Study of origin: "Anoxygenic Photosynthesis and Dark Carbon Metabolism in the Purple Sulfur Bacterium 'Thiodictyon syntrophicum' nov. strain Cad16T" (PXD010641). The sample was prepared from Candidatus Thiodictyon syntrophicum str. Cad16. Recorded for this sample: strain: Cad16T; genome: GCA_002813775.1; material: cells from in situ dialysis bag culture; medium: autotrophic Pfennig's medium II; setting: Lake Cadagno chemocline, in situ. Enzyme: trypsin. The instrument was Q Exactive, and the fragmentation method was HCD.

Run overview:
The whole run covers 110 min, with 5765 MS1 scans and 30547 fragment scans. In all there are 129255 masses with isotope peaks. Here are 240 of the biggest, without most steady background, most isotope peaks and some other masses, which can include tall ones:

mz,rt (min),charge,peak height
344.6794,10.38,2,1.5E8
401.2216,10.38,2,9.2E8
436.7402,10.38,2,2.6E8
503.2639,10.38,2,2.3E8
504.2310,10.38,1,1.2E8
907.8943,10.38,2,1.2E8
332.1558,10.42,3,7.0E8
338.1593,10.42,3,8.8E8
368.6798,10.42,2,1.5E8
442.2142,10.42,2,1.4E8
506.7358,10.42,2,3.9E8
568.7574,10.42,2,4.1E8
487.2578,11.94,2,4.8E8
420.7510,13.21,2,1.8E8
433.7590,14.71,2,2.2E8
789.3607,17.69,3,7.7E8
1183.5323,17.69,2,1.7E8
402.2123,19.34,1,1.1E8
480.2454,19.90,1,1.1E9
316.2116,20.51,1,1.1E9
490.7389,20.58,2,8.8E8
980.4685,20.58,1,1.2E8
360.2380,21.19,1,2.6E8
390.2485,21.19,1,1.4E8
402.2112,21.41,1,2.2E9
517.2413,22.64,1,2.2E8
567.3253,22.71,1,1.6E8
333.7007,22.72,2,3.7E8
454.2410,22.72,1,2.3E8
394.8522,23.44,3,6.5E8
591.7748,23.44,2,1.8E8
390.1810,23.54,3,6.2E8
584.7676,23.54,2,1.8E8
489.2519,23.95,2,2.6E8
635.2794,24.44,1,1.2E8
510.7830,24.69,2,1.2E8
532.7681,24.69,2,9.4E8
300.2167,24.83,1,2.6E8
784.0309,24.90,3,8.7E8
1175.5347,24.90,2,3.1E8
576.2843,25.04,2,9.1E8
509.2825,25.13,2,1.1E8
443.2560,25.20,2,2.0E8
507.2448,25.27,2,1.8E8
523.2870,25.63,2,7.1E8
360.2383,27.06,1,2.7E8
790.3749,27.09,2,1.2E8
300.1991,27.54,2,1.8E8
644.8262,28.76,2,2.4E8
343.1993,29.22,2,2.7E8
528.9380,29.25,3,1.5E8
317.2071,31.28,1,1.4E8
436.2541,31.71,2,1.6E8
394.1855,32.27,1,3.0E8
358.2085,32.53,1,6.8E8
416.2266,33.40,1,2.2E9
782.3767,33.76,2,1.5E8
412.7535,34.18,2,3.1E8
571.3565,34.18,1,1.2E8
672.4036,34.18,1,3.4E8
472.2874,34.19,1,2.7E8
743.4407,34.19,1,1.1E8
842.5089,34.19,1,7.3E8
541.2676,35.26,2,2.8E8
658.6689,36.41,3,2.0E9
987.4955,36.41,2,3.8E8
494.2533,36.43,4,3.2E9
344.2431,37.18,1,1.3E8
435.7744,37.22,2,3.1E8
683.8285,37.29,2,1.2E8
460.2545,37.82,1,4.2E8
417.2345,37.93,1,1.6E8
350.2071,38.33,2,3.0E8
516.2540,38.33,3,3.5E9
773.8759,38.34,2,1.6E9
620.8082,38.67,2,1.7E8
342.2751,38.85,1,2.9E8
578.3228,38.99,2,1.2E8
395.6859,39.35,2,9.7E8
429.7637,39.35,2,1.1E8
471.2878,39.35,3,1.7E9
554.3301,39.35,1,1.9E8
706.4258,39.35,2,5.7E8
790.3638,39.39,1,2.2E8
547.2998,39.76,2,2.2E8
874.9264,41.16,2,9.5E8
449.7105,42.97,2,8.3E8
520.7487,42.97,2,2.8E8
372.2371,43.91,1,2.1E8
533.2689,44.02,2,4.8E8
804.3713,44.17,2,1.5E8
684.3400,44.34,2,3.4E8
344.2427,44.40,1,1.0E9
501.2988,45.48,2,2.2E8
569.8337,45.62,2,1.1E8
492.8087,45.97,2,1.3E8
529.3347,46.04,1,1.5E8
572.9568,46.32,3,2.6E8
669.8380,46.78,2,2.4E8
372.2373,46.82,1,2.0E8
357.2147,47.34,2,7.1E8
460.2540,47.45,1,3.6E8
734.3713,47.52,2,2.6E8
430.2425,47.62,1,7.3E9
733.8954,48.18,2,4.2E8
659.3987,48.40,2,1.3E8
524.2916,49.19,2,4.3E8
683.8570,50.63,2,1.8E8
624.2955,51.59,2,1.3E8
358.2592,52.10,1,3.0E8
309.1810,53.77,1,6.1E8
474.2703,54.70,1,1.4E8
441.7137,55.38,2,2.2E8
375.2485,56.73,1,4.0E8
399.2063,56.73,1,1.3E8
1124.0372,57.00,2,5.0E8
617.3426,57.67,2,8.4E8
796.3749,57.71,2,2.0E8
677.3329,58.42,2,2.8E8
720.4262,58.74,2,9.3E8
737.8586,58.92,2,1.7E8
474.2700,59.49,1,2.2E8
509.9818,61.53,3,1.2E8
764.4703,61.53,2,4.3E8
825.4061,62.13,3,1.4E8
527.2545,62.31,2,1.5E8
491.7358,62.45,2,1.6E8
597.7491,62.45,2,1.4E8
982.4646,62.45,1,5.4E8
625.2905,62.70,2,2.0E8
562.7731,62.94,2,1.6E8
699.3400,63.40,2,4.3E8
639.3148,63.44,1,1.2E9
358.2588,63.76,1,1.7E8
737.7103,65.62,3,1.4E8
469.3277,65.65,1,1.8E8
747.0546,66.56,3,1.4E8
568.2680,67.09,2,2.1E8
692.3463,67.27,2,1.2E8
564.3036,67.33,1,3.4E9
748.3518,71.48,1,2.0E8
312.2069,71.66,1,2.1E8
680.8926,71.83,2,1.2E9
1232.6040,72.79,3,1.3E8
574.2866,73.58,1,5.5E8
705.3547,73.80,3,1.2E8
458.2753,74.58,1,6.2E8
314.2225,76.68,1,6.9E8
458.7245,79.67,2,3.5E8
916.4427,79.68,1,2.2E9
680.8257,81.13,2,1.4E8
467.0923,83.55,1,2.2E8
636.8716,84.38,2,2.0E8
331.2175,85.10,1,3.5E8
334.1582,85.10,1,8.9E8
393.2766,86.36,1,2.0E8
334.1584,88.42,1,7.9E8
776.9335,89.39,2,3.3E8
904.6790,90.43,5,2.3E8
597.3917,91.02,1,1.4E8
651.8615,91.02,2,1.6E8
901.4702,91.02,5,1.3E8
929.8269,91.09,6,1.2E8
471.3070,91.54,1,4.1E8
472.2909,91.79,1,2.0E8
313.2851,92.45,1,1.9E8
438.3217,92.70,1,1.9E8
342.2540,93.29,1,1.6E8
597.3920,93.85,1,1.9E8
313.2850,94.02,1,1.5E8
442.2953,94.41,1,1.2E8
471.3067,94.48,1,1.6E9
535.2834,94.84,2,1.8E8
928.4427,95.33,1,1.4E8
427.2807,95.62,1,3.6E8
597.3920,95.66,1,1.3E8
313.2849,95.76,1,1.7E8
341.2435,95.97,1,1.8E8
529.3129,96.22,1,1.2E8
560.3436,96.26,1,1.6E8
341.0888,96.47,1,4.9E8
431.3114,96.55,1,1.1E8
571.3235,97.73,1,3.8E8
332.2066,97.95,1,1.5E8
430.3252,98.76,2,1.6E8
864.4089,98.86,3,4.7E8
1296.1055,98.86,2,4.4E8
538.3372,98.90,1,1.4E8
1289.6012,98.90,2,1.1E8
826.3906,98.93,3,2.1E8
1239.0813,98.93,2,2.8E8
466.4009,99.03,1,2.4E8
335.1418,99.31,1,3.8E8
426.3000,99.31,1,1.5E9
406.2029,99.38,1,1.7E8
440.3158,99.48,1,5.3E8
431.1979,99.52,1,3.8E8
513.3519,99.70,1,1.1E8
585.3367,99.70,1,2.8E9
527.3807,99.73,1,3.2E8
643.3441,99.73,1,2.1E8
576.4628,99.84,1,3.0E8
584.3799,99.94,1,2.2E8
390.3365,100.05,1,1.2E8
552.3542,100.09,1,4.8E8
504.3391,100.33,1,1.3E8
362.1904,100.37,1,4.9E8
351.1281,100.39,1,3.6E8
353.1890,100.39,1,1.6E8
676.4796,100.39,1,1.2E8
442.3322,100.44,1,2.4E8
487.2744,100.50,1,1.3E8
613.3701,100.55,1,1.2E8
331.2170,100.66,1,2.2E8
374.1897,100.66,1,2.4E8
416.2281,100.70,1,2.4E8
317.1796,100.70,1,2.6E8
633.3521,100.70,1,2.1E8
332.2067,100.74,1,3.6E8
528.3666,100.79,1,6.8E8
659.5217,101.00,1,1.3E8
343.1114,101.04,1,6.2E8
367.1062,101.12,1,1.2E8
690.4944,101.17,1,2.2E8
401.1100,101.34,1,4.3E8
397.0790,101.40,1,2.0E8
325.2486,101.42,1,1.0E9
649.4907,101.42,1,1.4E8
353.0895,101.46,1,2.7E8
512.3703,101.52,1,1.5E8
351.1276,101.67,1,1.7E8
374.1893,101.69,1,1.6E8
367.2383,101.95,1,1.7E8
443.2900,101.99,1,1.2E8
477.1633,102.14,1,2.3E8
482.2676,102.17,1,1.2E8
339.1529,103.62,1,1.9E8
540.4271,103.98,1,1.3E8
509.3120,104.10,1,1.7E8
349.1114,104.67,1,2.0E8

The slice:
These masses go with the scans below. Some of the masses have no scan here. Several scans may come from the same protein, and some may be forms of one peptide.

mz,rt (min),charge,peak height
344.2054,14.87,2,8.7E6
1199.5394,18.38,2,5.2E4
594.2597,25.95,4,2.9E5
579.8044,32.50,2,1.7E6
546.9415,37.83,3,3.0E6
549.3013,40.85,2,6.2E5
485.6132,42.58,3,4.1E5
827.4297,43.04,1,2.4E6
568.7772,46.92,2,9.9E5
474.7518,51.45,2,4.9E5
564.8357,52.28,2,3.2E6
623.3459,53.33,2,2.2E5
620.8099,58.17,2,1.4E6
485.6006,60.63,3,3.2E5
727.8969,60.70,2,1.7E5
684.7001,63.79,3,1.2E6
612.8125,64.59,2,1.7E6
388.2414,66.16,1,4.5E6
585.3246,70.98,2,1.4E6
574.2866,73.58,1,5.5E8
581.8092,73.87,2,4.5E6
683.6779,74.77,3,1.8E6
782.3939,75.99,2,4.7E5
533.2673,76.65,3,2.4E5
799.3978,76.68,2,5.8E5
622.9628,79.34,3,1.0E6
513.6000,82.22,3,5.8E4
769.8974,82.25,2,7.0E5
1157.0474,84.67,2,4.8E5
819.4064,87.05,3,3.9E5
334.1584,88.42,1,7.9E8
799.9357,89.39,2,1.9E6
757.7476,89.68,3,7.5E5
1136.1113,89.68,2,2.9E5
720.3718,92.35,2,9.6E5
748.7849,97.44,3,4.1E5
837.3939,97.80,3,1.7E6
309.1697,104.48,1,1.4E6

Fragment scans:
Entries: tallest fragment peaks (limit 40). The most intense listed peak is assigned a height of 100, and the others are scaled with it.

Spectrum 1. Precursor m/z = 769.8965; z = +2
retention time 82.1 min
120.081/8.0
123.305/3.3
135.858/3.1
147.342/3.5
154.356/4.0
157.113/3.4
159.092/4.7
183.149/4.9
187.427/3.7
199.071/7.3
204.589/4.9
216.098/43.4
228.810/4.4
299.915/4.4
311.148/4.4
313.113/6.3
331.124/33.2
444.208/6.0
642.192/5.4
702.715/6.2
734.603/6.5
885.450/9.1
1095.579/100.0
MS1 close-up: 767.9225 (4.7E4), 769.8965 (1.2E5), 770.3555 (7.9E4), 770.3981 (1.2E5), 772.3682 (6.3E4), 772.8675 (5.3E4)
First choice: NTDIPIFLYGETR [probable]
Matched peaks: imm. F at 120.081, b2-NH3 at 199.071, b2 at 216.098, b3-H2O at 313.113, b3 at 331.124, b4 at 444.208, y7 at 885.450, y9 at 1095.579

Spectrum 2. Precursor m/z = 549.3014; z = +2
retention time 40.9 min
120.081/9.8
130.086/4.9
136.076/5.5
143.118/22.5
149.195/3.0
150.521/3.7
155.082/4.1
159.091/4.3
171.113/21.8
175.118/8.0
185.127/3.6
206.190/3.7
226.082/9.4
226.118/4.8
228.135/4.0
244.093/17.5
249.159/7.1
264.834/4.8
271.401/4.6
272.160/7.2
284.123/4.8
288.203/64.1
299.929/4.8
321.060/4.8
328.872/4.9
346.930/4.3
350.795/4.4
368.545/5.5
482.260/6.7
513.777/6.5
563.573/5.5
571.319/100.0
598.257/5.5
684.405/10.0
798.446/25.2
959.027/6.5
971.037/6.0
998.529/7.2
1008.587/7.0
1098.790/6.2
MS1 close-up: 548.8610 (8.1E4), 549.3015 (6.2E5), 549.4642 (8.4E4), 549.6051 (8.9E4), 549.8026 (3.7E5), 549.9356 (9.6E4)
First choice: VAENIPADLR [confident]
Matched peaks: a2 at 143.118, b2 at 171.113, y1 at 175.118, int(EN-H2O) at 226.082, int(NI) at 228.135, int(EN) at 244.093, a3 at 272.160, int(PAD) at 284.123, y2 at 288.203, y5 at 571.319, y6 at 684.405, y7 at 798.446, y9 at 998.529

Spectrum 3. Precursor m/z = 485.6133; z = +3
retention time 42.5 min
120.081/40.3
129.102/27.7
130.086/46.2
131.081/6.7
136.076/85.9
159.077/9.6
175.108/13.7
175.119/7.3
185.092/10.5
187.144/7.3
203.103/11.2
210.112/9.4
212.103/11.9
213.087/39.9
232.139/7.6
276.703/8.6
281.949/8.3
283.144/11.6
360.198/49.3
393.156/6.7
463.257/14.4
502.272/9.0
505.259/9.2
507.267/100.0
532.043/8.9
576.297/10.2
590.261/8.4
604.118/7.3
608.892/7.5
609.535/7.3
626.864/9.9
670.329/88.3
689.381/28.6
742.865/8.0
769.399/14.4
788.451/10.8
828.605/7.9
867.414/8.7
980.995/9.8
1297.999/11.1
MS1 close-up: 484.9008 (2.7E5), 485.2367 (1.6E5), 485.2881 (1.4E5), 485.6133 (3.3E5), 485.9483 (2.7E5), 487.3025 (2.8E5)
First choice: TTLTLHVIAETQK [confident]
Matched peaks: y1-H2O at 129.102, y1-NH3 at 130.086, a2 at 175.108, b2-H2O at 185.092, b2 at 203.103, y8^2 at 463.257, y4 at 505.259, y5 at 576.297, y11^2 at 626.864, y6 at 689.381, y7 at 788.451
Probably co-isolated: GTAQNPDVYFQGR (3+, m/z 484.90): b2 at 159.077, y1 at 175.119, y2 at 232.139, y3 at 360.198, y4 at 507.267, y5 at 670.329, y6 at 769.399

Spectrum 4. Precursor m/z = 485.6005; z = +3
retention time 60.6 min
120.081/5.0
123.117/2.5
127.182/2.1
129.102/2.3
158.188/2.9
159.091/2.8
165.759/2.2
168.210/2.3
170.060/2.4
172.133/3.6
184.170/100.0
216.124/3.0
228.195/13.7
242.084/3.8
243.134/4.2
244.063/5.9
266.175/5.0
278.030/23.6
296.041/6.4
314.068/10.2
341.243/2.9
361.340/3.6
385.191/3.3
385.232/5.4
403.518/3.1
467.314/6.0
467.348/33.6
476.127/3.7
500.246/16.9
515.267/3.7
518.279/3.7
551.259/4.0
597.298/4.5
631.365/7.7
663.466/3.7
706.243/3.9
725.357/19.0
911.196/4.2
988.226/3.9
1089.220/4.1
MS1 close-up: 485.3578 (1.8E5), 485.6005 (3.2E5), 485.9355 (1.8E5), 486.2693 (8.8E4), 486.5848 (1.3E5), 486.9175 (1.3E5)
First choice: ERVDPAGVIEELK [probable]
Matched peaks: y1-H2O at 129.102, b4 at 500.246, y4 at 518.279, b5 at 597.298, y5 at 631.365, b7 at 725.357

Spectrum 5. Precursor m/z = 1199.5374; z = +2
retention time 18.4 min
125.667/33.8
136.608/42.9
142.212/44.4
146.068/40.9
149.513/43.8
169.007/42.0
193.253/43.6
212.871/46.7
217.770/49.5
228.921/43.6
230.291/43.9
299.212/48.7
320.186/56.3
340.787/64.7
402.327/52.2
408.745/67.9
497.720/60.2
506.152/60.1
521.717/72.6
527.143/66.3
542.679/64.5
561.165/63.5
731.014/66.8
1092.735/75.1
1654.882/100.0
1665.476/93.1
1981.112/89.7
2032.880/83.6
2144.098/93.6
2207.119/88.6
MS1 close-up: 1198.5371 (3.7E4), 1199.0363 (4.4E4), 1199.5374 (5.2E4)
First choice: unidentified

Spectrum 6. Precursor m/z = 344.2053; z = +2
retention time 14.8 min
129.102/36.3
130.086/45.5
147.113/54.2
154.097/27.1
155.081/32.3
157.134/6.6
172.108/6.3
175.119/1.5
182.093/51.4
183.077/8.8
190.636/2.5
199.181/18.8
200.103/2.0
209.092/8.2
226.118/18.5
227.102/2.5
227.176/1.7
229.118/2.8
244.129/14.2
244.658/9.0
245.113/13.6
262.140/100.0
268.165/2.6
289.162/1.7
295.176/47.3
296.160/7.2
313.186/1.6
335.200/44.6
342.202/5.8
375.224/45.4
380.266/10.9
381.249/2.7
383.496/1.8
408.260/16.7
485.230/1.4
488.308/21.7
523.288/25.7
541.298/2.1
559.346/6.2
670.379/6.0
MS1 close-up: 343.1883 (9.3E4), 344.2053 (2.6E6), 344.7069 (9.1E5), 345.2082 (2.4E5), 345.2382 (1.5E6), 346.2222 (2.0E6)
First choice: AAGIIDK [probable]
Matched peaks: y1-H2O at 129.102, y1-NH3 at 130.086, y1 at 147.113, a3 at 172.108, b3-H2O at 182.093, int(II-CO) at 199.181, b3 at 200.103, int(II) at 227.176, int(ID) at 229.118, y2-H2O at 244.129, y4^2 at 244.658, y2-NH3 at 245.113, y2 at 262.140, b4-H2O at 295.176, b4 at 313.186, p-H2O^2 at 335.200, int(IID) at 342.202, y3 at 375.224, b5-H2O at 408.260, y4 at 488.308, b6-H2O at 523.288, b6 at 541.298

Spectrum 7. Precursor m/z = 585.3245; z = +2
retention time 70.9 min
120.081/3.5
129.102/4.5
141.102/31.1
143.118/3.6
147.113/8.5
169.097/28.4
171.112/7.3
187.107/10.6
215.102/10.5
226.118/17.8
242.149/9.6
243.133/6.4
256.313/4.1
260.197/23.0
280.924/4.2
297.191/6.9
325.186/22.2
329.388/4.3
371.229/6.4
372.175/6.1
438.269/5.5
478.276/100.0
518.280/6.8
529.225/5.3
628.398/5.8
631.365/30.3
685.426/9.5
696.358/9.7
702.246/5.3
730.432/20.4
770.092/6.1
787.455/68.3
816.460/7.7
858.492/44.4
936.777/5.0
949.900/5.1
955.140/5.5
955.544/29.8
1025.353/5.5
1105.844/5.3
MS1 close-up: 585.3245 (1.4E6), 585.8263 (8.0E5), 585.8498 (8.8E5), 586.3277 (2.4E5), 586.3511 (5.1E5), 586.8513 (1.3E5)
Relative to scan 4, this peptide measures about 285.15 Da lighter. Recurring here: scan 4's y4 and y5. Shifted by that mass: that scan's b4 to 215.102 (b2 here).
First choice: VDPAGVIEELK [confident]
Matched peaks: y1-H2O at 129.102, int(PA-CO) at 141.102, y1 at 147.113, int(PA) at 169.097, a2 at 187.107, b2 at 215.102, int(PAG) at 226.118, int(IE) at 243.133, y2 at 260.197, int(PAGV) at 325.186, y3-H2O at 371.229, int(IEE) at 372.175, int(PAGVI) at 438.269, y9^2 at 478.276, y4 at 518.280, y5 at 631.365, y6 at 730.432, y7 at 787.455, y8 at 858.492, y9 at 955.544
Probably co-isolated: GLAIMGPGTLIK (2+, m/z 585.85): b2 at 171.112, b3 at 242.149, y6 at 628.398, y7 at 685.426, y8 at 816.460

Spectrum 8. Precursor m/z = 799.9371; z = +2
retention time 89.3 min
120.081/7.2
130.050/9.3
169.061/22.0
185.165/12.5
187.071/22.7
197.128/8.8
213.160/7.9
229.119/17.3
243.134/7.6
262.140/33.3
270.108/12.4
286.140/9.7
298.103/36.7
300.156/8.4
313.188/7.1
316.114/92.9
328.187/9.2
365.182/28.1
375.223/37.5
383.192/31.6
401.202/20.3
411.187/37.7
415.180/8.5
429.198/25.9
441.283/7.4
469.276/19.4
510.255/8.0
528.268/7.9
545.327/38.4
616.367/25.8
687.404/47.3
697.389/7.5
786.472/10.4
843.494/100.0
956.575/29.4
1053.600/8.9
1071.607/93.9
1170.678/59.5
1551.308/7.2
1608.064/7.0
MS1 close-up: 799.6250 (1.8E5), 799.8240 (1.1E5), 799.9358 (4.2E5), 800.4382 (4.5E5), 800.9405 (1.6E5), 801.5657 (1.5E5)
First choice: EGEIVDLGVAAGIIDK [confident]
Matched peaks: b2-H2O at 169.061, int(IV-CO) at 185.165, b2 at 187.071, int(IV) at 213.160, int(DL) at 229.119, int(EI) at 243.134, y2 at 262.140, int(DLG) at 286.140, b3-H2O at 298.103, int(GEI) at 300.156, int(AAGI) at 313.188, b3 at 316.114, int(IVD) at 328.187, y3 at 375.223, a4 at 401.202, b4-H2O at 411.187, b4 at 429.198, b5-H2O at 510.255, b5 at 528.268, y5 at 545.327, y6 at 616.367, y7 at 687.404, y8 at 786.472, y9 at 843.494, y10 at 956.575, y11-H2O at 1053.600, y11 at 1071.607, y12 at 1170.678

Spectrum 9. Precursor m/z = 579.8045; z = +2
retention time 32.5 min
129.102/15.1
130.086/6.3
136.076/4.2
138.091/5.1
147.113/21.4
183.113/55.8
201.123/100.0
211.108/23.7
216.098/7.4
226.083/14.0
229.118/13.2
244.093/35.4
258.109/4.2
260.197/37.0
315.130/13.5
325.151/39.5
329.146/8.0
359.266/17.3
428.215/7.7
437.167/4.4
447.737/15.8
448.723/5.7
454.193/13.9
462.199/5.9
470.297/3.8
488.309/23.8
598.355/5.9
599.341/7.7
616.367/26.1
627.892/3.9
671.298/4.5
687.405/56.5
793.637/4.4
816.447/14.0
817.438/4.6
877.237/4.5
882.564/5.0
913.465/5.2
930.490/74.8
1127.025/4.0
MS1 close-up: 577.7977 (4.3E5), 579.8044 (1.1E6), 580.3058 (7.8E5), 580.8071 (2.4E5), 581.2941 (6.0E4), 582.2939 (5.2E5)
First choice: EVNEAQEVLK [confident]
Matched peaks: y1-H2O at 129.102, y1-NH3 at 130.086, y1 at 147.113, a2 at 201.123, b2-H2O at 211.108, int(NE-CO) at 216.098, int(NE-H2O) at 226.083, b2 at 229.118, int(NE) at 244.093, int(QE) at 258.109, y2 at 260.197, int(NEA) at 315.130, b3-H2O at 325.151, int(EAQ) at 329.146, y3 at 359.266, int(AQEV) at 428.215, b4-H2O at 454.193, y4-H2O at 470.297, y4 at 488.309, y5-H2O at 598.355, y5-NH3 at 599.341, y5 at 616.367, b6 at 671.298, y6 at 687.405, y7 at 816.447, y8-NH3 at 913.465, y8 at 930.490

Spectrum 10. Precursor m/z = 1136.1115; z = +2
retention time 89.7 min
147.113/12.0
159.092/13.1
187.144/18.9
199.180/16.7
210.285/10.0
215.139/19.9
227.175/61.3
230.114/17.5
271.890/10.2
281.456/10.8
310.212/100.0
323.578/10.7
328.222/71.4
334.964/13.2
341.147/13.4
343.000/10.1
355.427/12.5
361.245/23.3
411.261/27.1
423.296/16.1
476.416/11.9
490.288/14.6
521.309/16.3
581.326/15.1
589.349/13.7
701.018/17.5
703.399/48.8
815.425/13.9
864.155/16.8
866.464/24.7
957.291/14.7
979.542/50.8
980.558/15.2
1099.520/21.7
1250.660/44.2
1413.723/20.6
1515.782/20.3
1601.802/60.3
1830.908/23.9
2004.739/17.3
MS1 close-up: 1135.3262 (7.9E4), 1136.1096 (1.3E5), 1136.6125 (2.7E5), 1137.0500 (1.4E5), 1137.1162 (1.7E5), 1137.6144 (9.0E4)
First choice: ILTITQSTYDGVLYNVETIK [confident]
Matched peaks: y1 at 147.113, int(LT-CO) at 187.144, a2 at 199.180, int(LT) at 215.139, b2 at 227.175, int(TQ) at 230.114, b3-H2O at 310.212, b3 at 328.222, y3 at 361.245, b4-H2O at 423.296, y4 at 490.288, y5 at 589.349, y6 at 703.399, y7 at 866.464, y8 at 979.542, y11 at 1250.660, y12 at 1413.723, y14 at 1601.802, y16 at 1830.908

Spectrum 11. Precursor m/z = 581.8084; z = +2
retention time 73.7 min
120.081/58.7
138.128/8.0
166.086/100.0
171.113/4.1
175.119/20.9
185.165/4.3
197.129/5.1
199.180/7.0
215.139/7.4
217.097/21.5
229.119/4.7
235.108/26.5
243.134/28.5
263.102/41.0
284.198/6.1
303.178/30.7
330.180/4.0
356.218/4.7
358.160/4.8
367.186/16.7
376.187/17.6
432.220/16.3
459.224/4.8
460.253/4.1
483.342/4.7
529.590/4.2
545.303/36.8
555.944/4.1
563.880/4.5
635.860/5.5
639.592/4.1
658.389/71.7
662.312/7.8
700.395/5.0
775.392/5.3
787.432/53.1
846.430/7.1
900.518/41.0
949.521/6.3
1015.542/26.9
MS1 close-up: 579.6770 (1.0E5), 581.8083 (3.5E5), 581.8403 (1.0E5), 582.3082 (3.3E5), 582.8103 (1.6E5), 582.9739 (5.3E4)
First choice: FDLELIEQR [confident]
Matched peaks: imm. F at 120.081, y1 at 175.119, int(LE-CO) at 215.139, int(DL) at 229.119, a2 at 235.108, int(LE) at 243.134, b2 at 263.102, y2 at 303.178, int(LEL) at 356.218, int(DLE) at 358.160, b3 at 376.187, y3 at 432.220, y4 at 545.303, y5 at 658.389, y6 at 787.432, y7 at 900.518, y8 at 1015.542

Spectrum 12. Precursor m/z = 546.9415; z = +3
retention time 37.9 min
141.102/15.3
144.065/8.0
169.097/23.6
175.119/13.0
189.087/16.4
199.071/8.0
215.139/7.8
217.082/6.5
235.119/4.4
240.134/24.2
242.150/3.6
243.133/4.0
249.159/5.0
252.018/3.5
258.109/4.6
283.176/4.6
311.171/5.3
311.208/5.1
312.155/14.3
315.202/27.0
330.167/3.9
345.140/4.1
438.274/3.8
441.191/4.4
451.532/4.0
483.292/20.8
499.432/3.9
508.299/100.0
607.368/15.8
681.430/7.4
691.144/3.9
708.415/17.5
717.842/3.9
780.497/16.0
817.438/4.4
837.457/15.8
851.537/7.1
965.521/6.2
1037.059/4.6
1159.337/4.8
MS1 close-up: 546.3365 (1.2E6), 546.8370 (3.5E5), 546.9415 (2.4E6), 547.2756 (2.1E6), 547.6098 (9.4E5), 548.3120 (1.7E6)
First choice: DTLEGASQETVPHVR [confident]
Matched peaks: y1 at 175.119, a2 at 189.087, b2-H2O at 199.071, int(TL) at 215.139, b2 at 217.082, int(PH) at 235.119, int(LE) at 243.133, int(QE) at 258.109, b3-H2O at 312.155, b3 at 330.167, int(SQE) at 345.140, y4 at 508.299, y5 at 607.368, y6 at 708.415, y7 at 837.457, y8 at 965.521

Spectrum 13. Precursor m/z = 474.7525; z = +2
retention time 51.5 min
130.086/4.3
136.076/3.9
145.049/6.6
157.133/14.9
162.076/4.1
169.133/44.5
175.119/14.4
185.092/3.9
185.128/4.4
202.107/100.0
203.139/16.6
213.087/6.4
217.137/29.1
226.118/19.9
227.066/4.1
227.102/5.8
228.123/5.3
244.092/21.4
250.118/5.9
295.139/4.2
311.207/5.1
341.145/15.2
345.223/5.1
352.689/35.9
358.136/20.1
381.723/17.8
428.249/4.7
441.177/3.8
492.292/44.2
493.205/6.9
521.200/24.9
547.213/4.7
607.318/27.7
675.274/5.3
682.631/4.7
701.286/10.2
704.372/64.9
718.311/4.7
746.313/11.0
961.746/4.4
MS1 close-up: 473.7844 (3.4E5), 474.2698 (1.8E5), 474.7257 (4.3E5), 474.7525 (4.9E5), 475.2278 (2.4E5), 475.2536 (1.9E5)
First choice: IMPDFVAR [probable]
Matched peaks: y1 at 175.119, a2 at 217.137, y3 at 345.223, y6^2 at 352.689, y4 at 492.292, y5 at 607.318, y6 at 704.372

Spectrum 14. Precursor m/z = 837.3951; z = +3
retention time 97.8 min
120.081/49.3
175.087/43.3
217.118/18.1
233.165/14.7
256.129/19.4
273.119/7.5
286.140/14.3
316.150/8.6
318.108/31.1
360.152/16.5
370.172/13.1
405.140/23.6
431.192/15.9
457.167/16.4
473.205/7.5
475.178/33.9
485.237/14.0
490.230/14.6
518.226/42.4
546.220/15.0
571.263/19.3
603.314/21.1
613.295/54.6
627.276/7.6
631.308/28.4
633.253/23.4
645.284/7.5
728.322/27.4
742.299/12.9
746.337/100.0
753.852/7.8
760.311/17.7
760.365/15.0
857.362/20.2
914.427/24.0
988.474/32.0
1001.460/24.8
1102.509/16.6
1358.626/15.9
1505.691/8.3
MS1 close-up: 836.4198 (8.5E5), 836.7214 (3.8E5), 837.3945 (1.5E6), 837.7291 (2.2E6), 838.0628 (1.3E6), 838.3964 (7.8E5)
First choice: unidentified

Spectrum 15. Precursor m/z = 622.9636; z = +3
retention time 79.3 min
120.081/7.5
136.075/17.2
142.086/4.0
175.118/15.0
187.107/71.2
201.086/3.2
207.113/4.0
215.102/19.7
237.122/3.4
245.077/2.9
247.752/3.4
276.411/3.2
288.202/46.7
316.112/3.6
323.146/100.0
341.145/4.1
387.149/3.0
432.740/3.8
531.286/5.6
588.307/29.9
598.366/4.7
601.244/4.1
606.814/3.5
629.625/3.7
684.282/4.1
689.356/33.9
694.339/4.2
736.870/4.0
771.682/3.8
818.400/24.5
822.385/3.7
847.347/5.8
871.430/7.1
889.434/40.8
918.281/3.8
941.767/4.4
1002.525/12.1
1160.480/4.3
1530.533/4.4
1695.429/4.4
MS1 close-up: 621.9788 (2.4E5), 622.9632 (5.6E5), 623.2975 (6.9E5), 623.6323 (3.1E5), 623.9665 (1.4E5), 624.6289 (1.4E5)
First choice: DVEDAATYIAETGQDIR [confident]
Matched peaks: imm. Y at 136.075, y1 at 175.118, a2 at 187.107, int(AE) at 201.086, b2 at 215.102, int(ED) at 245.077, y2 at 288.202, int(EDA) at 316.112, int(EDAA) at 387.149, y4 at 531.286, y5 at 588.307, b6 at 601.244, b7-H2O at 684.282, y6 at 689.356, y7 at 818.400, b8-H2O at 847.347, y8-H2O at 871.430, y8 at 889.434, y9 at 1002.525

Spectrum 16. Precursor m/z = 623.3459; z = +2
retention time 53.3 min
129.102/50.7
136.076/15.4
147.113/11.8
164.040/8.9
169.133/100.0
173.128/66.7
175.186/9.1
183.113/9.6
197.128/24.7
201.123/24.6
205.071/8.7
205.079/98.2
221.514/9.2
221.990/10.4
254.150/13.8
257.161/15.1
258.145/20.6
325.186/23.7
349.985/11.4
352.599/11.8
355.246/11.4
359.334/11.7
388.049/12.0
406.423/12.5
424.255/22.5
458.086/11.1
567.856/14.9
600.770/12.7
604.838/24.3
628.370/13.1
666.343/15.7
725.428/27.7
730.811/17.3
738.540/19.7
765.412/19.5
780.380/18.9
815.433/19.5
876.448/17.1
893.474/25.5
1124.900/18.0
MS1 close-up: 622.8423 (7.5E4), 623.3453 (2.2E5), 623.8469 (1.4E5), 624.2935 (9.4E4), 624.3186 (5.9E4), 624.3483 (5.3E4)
First choice: GVPVQVYLDQK [probable]
Matched peaks: a2 at 129.102, imm. Y at 136.076, y1 at 147.113, b3 at 254.150, y2-H2O at 257.161, y2-NH3 at 258.145, int(PVQ) at 325.186, int(VPVQ) at 424.255, y5 at 666.343, y6 at 765.412, y7-NH3 at 876.448, y7 at 893.474

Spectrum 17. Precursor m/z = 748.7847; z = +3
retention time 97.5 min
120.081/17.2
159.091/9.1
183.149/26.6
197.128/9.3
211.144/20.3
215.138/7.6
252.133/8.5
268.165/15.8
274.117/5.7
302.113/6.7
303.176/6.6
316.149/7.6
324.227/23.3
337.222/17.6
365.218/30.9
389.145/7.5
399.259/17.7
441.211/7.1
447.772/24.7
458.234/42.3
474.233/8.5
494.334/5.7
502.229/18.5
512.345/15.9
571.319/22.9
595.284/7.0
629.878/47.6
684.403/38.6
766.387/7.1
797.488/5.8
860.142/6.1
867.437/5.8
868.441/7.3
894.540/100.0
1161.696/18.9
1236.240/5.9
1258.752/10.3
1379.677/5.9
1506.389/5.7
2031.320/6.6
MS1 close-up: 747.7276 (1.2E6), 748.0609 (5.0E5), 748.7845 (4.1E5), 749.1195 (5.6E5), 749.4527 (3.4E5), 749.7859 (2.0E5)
First choice: ITAILLTPYPPGIPLLIPGER [confident]
Matched peaks: int(IP-CO) at 183.149, b2-H2O at 197.128, int(IP) at 211.144, b2 at 215.138, int(PPG) at 252.133, b3-H2O at 268.165, int(IPL) at 324.227, int(PPGI) at 365.218, b4 at 399.259, y4-NH3 at 441.211, y8^2 at 447.772, y4 at 458.234, b5-H2O at 494.334, b5 at 512.345, y5 at 571.319, y12^2 at 629.878, y6 at 684.403, y7 at 797.488, y8 at 894.540, y11 at 1161.696, y12 at 1258.752

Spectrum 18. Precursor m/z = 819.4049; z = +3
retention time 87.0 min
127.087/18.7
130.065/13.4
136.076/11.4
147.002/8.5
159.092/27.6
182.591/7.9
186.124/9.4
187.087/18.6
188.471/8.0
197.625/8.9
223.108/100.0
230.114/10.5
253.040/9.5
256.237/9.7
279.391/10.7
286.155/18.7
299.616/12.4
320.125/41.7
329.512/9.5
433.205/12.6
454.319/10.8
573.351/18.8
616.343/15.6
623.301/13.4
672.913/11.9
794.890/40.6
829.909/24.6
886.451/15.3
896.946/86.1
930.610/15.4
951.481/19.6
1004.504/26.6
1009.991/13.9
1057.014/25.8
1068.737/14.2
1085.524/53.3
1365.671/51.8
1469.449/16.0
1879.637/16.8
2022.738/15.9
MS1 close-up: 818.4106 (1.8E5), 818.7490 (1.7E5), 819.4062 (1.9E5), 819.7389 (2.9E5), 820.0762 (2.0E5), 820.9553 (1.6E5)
First choice: VWGPDELAEEGIGEREDWVLR isolated at M+1 [probable]
Matched peaks: imm. W at 159.092, b2 at 286.155, y4 at 573.351, y14^2 at 829.909, y15^2 at 886.451, y18^2 at 1057.014, y19^2 at 1085.524

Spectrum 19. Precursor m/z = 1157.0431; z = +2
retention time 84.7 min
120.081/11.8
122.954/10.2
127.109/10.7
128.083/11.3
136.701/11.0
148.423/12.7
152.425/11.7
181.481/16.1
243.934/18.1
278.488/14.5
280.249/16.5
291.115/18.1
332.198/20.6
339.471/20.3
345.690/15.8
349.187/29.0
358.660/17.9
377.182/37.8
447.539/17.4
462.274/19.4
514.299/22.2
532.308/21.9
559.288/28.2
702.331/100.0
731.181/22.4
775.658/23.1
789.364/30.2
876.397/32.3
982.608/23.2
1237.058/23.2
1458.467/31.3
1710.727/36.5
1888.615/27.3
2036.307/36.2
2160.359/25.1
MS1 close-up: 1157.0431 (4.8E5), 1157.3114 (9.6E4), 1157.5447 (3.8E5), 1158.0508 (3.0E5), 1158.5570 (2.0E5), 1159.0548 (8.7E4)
First choice: ASAFILSIDDEQFSSPEEAEK [probable]
Matched peaks: imm. F at 120.081, int(AFI) at 332.198, a4 at 349.187, b4 at 377.182, y6 at 702.331, y7 at 789.364, y8 at 876.397, y15 at 1710.727

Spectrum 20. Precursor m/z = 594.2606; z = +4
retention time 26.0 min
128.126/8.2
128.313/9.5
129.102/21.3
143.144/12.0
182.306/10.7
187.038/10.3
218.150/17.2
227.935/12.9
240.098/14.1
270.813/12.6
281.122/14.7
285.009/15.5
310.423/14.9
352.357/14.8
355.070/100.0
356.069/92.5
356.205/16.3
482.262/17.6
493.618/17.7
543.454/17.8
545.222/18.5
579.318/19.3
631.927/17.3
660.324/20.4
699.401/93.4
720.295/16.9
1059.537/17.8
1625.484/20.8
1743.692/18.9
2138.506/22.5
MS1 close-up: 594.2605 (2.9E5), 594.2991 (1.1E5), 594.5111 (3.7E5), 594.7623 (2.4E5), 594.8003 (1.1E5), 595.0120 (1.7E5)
First choice: unidentified

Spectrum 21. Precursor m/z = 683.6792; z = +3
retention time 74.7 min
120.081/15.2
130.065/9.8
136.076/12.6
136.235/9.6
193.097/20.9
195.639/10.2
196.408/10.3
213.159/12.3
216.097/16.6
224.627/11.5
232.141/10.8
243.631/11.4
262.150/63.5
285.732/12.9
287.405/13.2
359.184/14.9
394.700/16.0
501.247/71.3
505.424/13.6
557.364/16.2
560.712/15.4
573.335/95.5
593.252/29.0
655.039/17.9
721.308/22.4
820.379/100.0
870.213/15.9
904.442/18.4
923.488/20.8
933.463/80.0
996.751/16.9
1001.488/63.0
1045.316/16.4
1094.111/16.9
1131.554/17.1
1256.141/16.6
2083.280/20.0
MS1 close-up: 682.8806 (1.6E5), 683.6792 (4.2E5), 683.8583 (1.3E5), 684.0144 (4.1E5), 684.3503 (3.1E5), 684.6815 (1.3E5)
First choice: M[Oxidation]LAGLSQASQILVQESDSR [probable]
Matched peaks: y2 at 262.150, y5 at 593.252, y6 at 721.308, y7 at 820.379, y8 at 933.463

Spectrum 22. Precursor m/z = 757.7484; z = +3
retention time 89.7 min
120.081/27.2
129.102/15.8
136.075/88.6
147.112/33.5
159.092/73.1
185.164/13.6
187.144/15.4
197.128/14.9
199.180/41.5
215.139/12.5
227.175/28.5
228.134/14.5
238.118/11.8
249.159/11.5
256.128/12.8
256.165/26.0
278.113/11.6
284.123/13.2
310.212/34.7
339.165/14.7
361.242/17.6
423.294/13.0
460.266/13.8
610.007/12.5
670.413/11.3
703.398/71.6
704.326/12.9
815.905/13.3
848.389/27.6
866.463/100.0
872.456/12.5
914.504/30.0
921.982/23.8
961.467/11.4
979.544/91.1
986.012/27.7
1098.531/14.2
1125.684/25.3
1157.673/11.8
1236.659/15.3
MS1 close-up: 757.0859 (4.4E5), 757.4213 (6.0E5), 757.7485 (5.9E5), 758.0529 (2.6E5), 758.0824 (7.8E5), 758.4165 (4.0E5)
Same neutral mass as scan 10, at another charge and at about the same time. Recurring here: that scan's b2, y1, y3, y6, y7 and y8.
First choice: ILTITQSTYDGVLYNVETIK [probable]
Matched peaks: y1-H2O at 129.102, imm. Y at 136.075, y1 at 147.112, int(LT-CO) at 187.144, int(LT-H2O) at 197.128, a2 at 199.180, int(LT) at 215.139, b2 at 227.175, int(YN) at 278.113, b3-H2O at 310.212, y3 at 361.242, b4-H2O at 423.294, b6 at 670.413, y6 at 703.398, y7 at 866.463, y8 at 979.544
Probably co-isolated: DSVGAVILGPYTHLSEGDWVR (3+, m/z 757.72): y3 at 460.266, y7 at 848.389, y8 at 961.467, y9 at 1098.531

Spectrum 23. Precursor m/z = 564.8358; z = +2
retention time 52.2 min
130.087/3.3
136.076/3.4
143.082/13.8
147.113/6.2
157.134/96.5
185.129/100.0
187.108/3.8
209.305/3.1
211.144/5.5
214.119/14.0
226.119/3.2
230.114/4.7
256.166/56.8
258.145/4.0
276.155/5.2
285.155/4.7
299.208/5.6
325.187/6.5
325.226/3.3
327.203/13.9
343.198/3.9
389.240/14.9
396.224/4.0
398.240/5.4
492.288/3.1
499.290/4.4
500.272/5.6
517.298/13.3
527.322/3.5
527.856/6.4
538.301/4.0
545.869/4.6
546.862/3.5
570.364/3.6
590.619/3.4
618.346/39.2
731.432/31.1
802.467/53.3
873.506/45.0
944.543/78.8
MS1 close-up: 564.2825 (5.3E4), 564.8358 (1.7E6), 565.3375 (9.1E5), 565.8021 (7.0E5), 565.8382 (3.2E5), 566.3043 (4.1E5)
First choice: ALAAALTQIEK [confident]
Matched peaks: y1-NH3 at 130.087, int(AA) at 143.082, y1 at 147.113, a2 at 157.134, b2 at 185.129, int(AAA) at 214.119, int(TQ) at 230.114, b3 at 256.166, y2-H2O at 258.145, y2 at 276.155, a4 at 299.208, int(LTQ-H2O) at 325.187, b4 at 327.203, int(LTQ) at 343.198, y3 at 389.240, b5 at 398.240, y4-H2O at 499.290, y4-NH3 at 500.272, y4 at 517.298, y5 at 618.346, y6 at 731.432, y7 at 802.467, y8 at 873.506, y9 at 944.543

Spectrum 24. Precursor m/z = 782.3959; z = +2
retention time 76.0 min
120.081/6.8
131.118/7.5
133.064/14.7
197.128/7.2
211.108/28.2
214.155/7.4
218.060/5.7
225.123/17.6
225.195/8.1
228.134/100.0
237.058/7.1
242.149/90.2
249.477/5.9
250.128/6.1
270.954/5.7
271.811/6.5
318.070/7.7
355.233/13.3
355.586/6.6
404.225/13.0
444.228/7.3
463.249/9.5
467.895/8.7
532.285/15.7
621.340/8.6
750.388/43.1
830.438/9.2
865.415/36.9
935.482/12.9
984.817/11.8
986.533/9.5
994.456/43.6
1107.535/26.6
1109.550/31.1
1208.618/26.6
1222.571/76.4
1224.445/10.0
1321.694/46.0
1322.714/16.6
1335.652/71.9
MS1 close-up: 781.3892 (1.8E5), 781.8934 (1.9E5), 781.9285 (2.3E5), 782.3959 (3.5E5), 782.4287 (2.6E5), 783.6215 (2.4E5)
First choice: VQIDLEDAFQGATR isolated at M+1 [confident]
Matched peaks: imm. F at 120.081, b2-NH3 at 211.108, int(QI-CO) at 214.155, b2 at 228.134, int(QI) at 242.149, y4 at 404.225, y5 at 532.285, y7 at 750.388, y8 at 865.415, y9 at 994.456, y10 at 1107.535, y11 at 1222.571, y12 at 1335.652

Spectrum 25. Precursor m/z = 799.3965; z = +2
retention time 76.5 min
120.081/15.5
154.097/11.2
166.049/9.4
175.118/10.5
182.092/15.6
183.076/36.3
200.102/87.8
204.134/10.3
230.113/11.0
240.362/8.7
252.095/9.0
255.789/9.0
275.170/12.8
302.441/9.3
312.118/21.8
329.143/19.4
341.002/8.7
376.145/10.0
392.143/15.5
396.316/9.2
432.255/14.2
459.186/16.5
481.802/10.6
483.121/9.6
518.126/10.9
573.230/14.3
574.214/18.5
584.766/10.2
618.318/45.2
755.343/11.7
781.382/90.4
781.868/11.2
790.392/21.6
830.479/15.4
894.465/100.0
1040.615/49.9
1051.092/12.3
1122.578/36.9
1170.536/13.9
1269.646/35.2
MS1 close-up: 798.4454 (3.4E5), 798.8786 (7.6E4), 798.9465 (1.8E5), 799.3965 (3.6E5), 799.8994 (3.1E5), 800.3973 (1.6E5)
First choice: QAEFDILYGEGISR [confident]
Matched peaks: imm. F at 120.081, y1 at 175.118, b2-H2O at 182.092, b2-NH3 at 183.076, b2 at 200.102, b3-NH3 at 312.118, b3 at 329.143, int(EFD) at 392.143, y4 at 432.255, b4-NH3 at 459.186, b5-H2O at 573.230, b5-NH3 at 574.214, y6 at 618.318, y7 at 781.382, p-H2O^2 at 790.392, y8 at 894.465, y10 at 1122.578, y11 at 1269.646

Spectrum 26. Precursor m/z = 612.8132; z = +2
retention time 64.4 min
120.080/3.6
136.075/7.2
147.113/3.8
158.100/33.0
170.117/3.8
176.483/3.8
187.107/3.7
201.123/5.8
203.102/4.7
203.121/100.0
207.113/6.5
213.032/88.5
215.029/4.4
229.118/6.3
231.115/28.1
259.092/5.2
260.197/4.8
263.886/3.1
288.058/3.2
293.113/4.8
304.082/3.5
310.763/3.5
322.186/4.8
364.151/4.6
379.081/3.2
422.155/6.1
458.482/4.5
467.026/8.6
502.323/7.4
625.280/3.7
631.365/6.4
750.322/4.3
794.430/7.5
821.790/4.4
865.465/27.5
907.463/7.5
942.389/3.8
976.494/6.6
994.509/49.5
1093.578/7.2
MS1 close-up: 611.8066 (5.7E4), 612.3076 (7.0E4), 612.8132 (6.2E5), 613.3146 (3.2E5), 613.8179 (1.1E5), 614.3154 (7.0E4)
First choice: MVEAYEELLK [confident]
Matched peaks: imm. Y at 136.075, y1 at 147.113, int(VE-CO) at 201.123, a2 at 203.121, int(VE) at 229.118, b2 at 231.115, int(EE) at 259.092, y2 at 260.197, int(YE) at 293.113, int(EAY) at 364.151, int(YEE) at 422.155, y4 at 502.323, y5 at 631.365, y6 at 794.430, y7 at 865.465, y8-H2O at 976.494, y8 at 994.509, y9 at 1093.578

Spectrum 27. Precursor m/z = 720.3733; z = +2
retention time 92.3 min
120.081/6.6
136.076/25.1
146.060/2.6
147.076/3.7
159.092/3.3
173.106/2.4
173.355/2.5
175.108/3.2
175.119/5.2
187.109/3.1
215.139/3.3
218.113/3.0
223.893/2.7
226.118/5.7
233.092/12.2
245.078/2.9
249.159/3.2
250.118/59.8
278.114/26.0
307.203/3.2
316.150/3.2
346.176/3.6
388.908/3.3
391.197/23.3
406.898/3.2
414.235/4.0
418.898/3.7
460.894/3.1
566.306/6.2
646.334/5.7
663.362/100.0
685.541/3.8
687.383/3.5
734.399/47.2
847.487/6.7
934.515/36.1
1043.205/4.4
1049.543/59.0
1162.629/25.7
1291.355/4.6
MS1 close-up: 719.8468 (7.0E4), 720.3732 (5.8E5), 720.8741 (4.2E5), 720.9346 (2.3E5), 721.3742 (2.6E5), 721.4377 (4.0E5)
First choice: NYLDSLAPPFFR [confident]
Matched peaks: imm. F at 120.081, imm. Y at 136.076, y1 at 175.119, a2 at 250.118, b2 at 278.114, int(LDS) at 316.150, b3 at 391.197, y4 at 566.306, y5-NH3 at 646.334, y5 at 663.362, y6 at 734.399, y7 at 847.487, y8 at 934.515, y9 at 1049.543, y10 at 1162.629

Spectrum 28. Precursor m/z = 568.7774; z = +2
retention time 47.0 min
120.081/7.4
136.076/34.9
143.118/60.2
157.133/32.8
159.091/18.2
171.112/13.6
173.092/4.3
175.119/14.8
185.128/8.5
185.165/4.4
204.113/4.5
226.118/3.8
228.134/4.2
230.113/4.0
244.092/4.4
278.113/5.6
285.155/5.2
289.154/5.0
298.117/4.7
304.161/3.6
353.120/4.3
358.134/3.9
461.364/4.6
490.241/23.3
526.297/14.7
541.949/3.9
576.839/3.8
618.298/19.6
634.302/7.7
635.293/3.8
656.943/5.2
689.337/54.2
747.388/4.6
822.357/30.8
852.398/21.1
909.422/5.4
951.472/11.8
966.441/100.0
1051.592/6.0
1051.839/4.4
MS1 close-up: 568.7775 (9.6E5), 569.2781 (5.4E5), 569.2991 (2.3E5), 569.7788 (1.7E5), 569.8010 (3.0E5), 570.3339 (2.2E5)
First choice: GLGGYAQWER [confident]
Matched peaks: imm. Y at 136.076, a2 at 143.118, imm. W at 159.091, b2 at 171.112, y1 at 175.119, b3 at 228.134, int(GGY) at 278.113, b4 at 285.155, y2 at 304.161, y3 at 490.241, y4 at 618.298, y5 at 689.337, y6 at 852.398, y7 at 909.422, y8 at 966.441

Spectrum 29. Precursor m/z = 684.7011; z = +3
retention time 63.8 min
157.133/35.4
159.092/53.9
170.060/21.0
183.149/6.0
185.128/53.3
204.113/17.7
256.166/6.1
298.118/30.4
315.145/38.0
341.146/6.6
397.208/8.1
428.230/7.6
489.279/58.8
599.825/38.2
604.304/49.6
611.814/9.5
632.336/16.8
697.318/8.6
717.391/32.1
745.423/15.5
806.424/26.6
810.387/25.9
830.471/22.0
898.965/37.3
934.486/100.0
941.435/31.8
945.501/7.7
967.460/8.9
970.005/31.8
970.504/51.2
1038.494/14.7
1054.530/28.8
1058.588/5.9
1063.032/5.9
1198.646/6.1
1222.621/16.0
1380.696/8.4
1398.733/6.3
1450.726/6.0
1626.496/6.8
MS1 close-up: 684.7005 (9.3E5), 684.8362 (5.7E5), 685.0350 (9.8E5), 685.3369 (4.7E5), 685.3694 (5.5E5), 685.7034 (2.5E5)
First choice: IAAGQGRPQDLDLLDSVAGR [confident]
Matched peaks: a2 at 157.133, b2 at 185.128, b3 at 256.166, int(PQD) at 341.146, y5 at 489.279, y6 at 604.304, b12^2 at 611.814, y7 at 717.391, y15^2 at 806.424, y8 at 830.471, y17^2 at 898.965, y18^2 at 934.486, y9 at 945.501, y19^2 at 970.005, y19^2 iso1 at 970.504, y10 at 1058.588, b12 at 1222.621, y13 at 1398.733
Probably co-isolated: WQIMINGESYK (2+, m/z 684.83): b2 at 315.145, y3 at 397.208, b3 at 428.230, y6 at 697.318, y8 at 941.435, y9 at 1054.530

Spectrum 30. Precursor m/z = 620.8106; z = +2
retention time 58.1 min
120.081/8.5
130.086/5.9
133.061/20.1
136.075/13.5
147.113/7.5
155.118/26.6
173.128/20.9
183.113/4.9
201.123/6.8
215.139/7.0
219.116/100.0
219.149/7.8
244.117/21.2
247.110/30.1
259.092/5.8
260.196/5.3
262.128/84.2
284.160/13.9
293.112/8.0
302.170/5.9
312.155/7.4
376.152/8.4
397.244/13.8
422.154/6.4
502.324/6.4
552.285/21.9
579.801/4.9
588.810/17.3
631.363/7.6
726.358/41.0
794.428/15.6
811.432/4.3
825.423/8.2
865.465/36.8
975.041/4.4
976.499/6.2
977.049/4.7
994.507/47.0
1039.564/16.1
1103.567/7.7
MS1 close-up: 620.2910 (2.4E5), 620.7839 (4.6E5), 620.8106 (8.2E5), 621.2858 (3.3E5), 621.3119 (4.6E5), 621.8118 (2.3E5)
Relative to scan 26, this peptide measures about 15.99 Da heavier. Recurring here: that scan's y1, y2, y4, y5, y6, y7 and y8. Moved by the same mass: that scan's b2 to 247.110.
First choice: M[Oxidation]VEAYEELLK [confident]
Matched peaks: y1-NH3 at 130.086, imm. Y at 136.075, y1 at 147.113, b2-CH4SO at 183.113, a2 at 219.116, b2 at 247.110, int(EE) at 259.092, y2 at 260.196, int(YE) at 293.112, b3-CH4SO at 312.155, b3 at 376.152, int(YEE) at 422.154, y4 at 502.324, p-CH4SO^2 at 588.810, y5 at 631.363, y6 at 794.428, y7 at 865.465, y8-H2O at 976.499, y8 at 994.507

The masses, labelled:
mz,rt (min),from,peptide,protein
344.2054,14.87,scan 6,AAGIIDK,recA
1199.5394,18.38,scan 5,unassigned,-
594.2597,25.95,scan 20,unassigned,-
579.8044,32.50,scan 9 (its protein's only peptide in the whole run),EVNEAQEVLK,Cytochrome C biogenesis protein (A0A2K8U4F0) (rests on one peptide)
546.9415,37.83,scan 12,DTLEGASQETVPHVR,Zinc ribbon-containing protein (A0A2K8UCT9)
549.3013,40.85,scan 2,VAENIPADLR,minC
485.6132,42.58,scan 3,TTLTLHVIAETQK,recA
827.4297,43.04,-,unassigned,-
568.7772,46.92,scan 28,GLGGYAQWER,NADH-quinone oxidoreductase subunit F (A0A2K8UH99)
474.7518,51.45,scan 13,IMPDFVAR,Lysine decarboxylase (A0A2K8U835)
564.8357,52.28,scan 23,ALAAALTQIEK,recA
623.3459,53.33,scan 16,GVPVQVYLDQK,minC
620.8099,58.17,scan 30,M[Oxidation]VEAYEELLK,Zinc ribbon-containing protein (A0A2K8UCT9)
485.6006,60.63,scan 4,ERVDPAGVIEELK,NADH-quinone oxidoreductase subunit F (A0A2K8UH99)
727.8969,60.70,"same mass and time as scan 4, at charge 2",ERVDPAGVIEELK,NADH-quinone oxidoreductase subunit F (A0A2K8UH99)
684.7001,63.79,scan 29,IAAGQGRPQDLDLLDSVAGR,NADH-quinone oxidoreductase subunit F (A0A2K8UH99)
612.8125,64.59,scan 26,MVEAYEELLK,Zinc ribbon-containing protein (A0A2K8UCT9)
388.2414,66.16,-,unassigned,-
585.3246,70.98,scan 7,VDPAGVIEELK,NADH-quinone oxidoreductase subunit F (A0A2K8UH99)
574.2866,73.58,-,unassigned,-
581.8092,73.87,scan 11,FDLELIEQR,Zinc ribbon-containing protein (A0A2K8UCT9)
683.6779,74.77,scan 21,M[Oxidation]LAGLSQASQILVQESDSR,Lysine decarboxylase (A0A2K8U835)
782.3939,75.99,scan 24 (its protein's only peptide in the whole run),VQIDLEDAFQGATR isolated at M+1,Cytochrome C biogenesis protein (A0A2K8U4F0) (rests on one peptide)
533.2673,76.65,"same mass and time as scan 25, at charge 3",QAEFDILYGEGISR,recA
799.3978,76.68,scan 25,QAEFDILYGEGISR,recA
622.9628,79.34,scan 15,DVEDAATYIAETGQDIR,Zinc ribbon-containing protein (A0A2K8UCT9)
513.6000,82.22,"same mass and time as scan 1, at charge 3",NTDIPIFLYGETR,Lysine decarboxylase (A0A2K8U835)
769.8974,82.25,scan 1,NTDIPIFLYGETR,Lysine decarboxylase (A0A2K8U835)
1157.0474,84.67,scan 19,ASAFILSIDDEQFSSPEEAEK,Lysine decarboxylase (A0A2K8U835)
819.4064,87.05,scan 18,VWGPDELAEEGIGEREDWVLR isolated at M+1,Lysine decarboxylase (A0A2K8U835)
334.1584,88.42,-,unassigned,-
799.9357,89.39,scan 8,EGEIVDLGVAAGIIDK,recA
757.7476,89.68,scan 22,ILTITQSTYDGVLYNVETIK,Lysine decarboxylase (A0A2K8U835)
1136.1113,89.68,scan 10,ILTITQSTYDGVLYNVETIK,Lysine decarboxylase (A0A2K8U835)
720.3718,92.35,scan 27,NYLDSLAPPFFR,Lysine decarboxylase (A0A2K8U835)
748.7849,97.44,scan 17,ITAILLTPYPPGIPLLIPGER,Lysine decarboxylase (A0A2K8U835)
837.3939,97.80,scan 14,unassigned,-
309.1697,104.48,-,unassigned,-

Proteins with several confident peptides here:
- Scans 1, 10, 13, 17, 18, 19, 21, 22 and 27: 8 peptides of Lysine decarboxylase (THSYN_12785, A0A2K8U835, Candidatus Thiodictyon). These scans cover residues 57-77, 93-105, 142-153, 322-341, 394-412, 484-504, 605-612 and 679-699 of its 745 residues.
- Scans 2 and 16: 2 peptides of Probable septum site-determining protein MinC (minC, A0A2K8U9M6, Candidatus Thiodictyon). These scans cover residues 220-240 of its 247 residues.
- Scans 3, 6, 8, 23 and 25: 5 peptides of Protein RecA (recA, A0A2K8UFW0, Candidatus Thiodictyon). These scans cover residues 8-18, 73-85 and 257-286 of its 352 residues.
- Scans 4, 7, 28 and 29: 4 peptides of NADH-quinone oxidoreductase subunit F (THSYN_24450, A0A2K8UH99, Candidatus Thiodictyon). These scans cover residues 28-37, 41-53 and 368-387 of its 427 residues.
- Scans 9 and 24: 2 peptides of Cytochrome C biogenesis protein (THSYN_02380, A0A2K8U4F0, Candidatus Thiodictyon). These scans cover residues 48-57 and 136-149 of its 314 residues.
- Scans 11, 12, 15, 26 and 30: 4 peptides of Zinc ribbon-containing protein (THSYN_22035, A0A2K8UCT9, Candidatus Thiodictyon). These scans cover residues 17-26, 30-44, 75-91 and 96-104 of its 185 residues.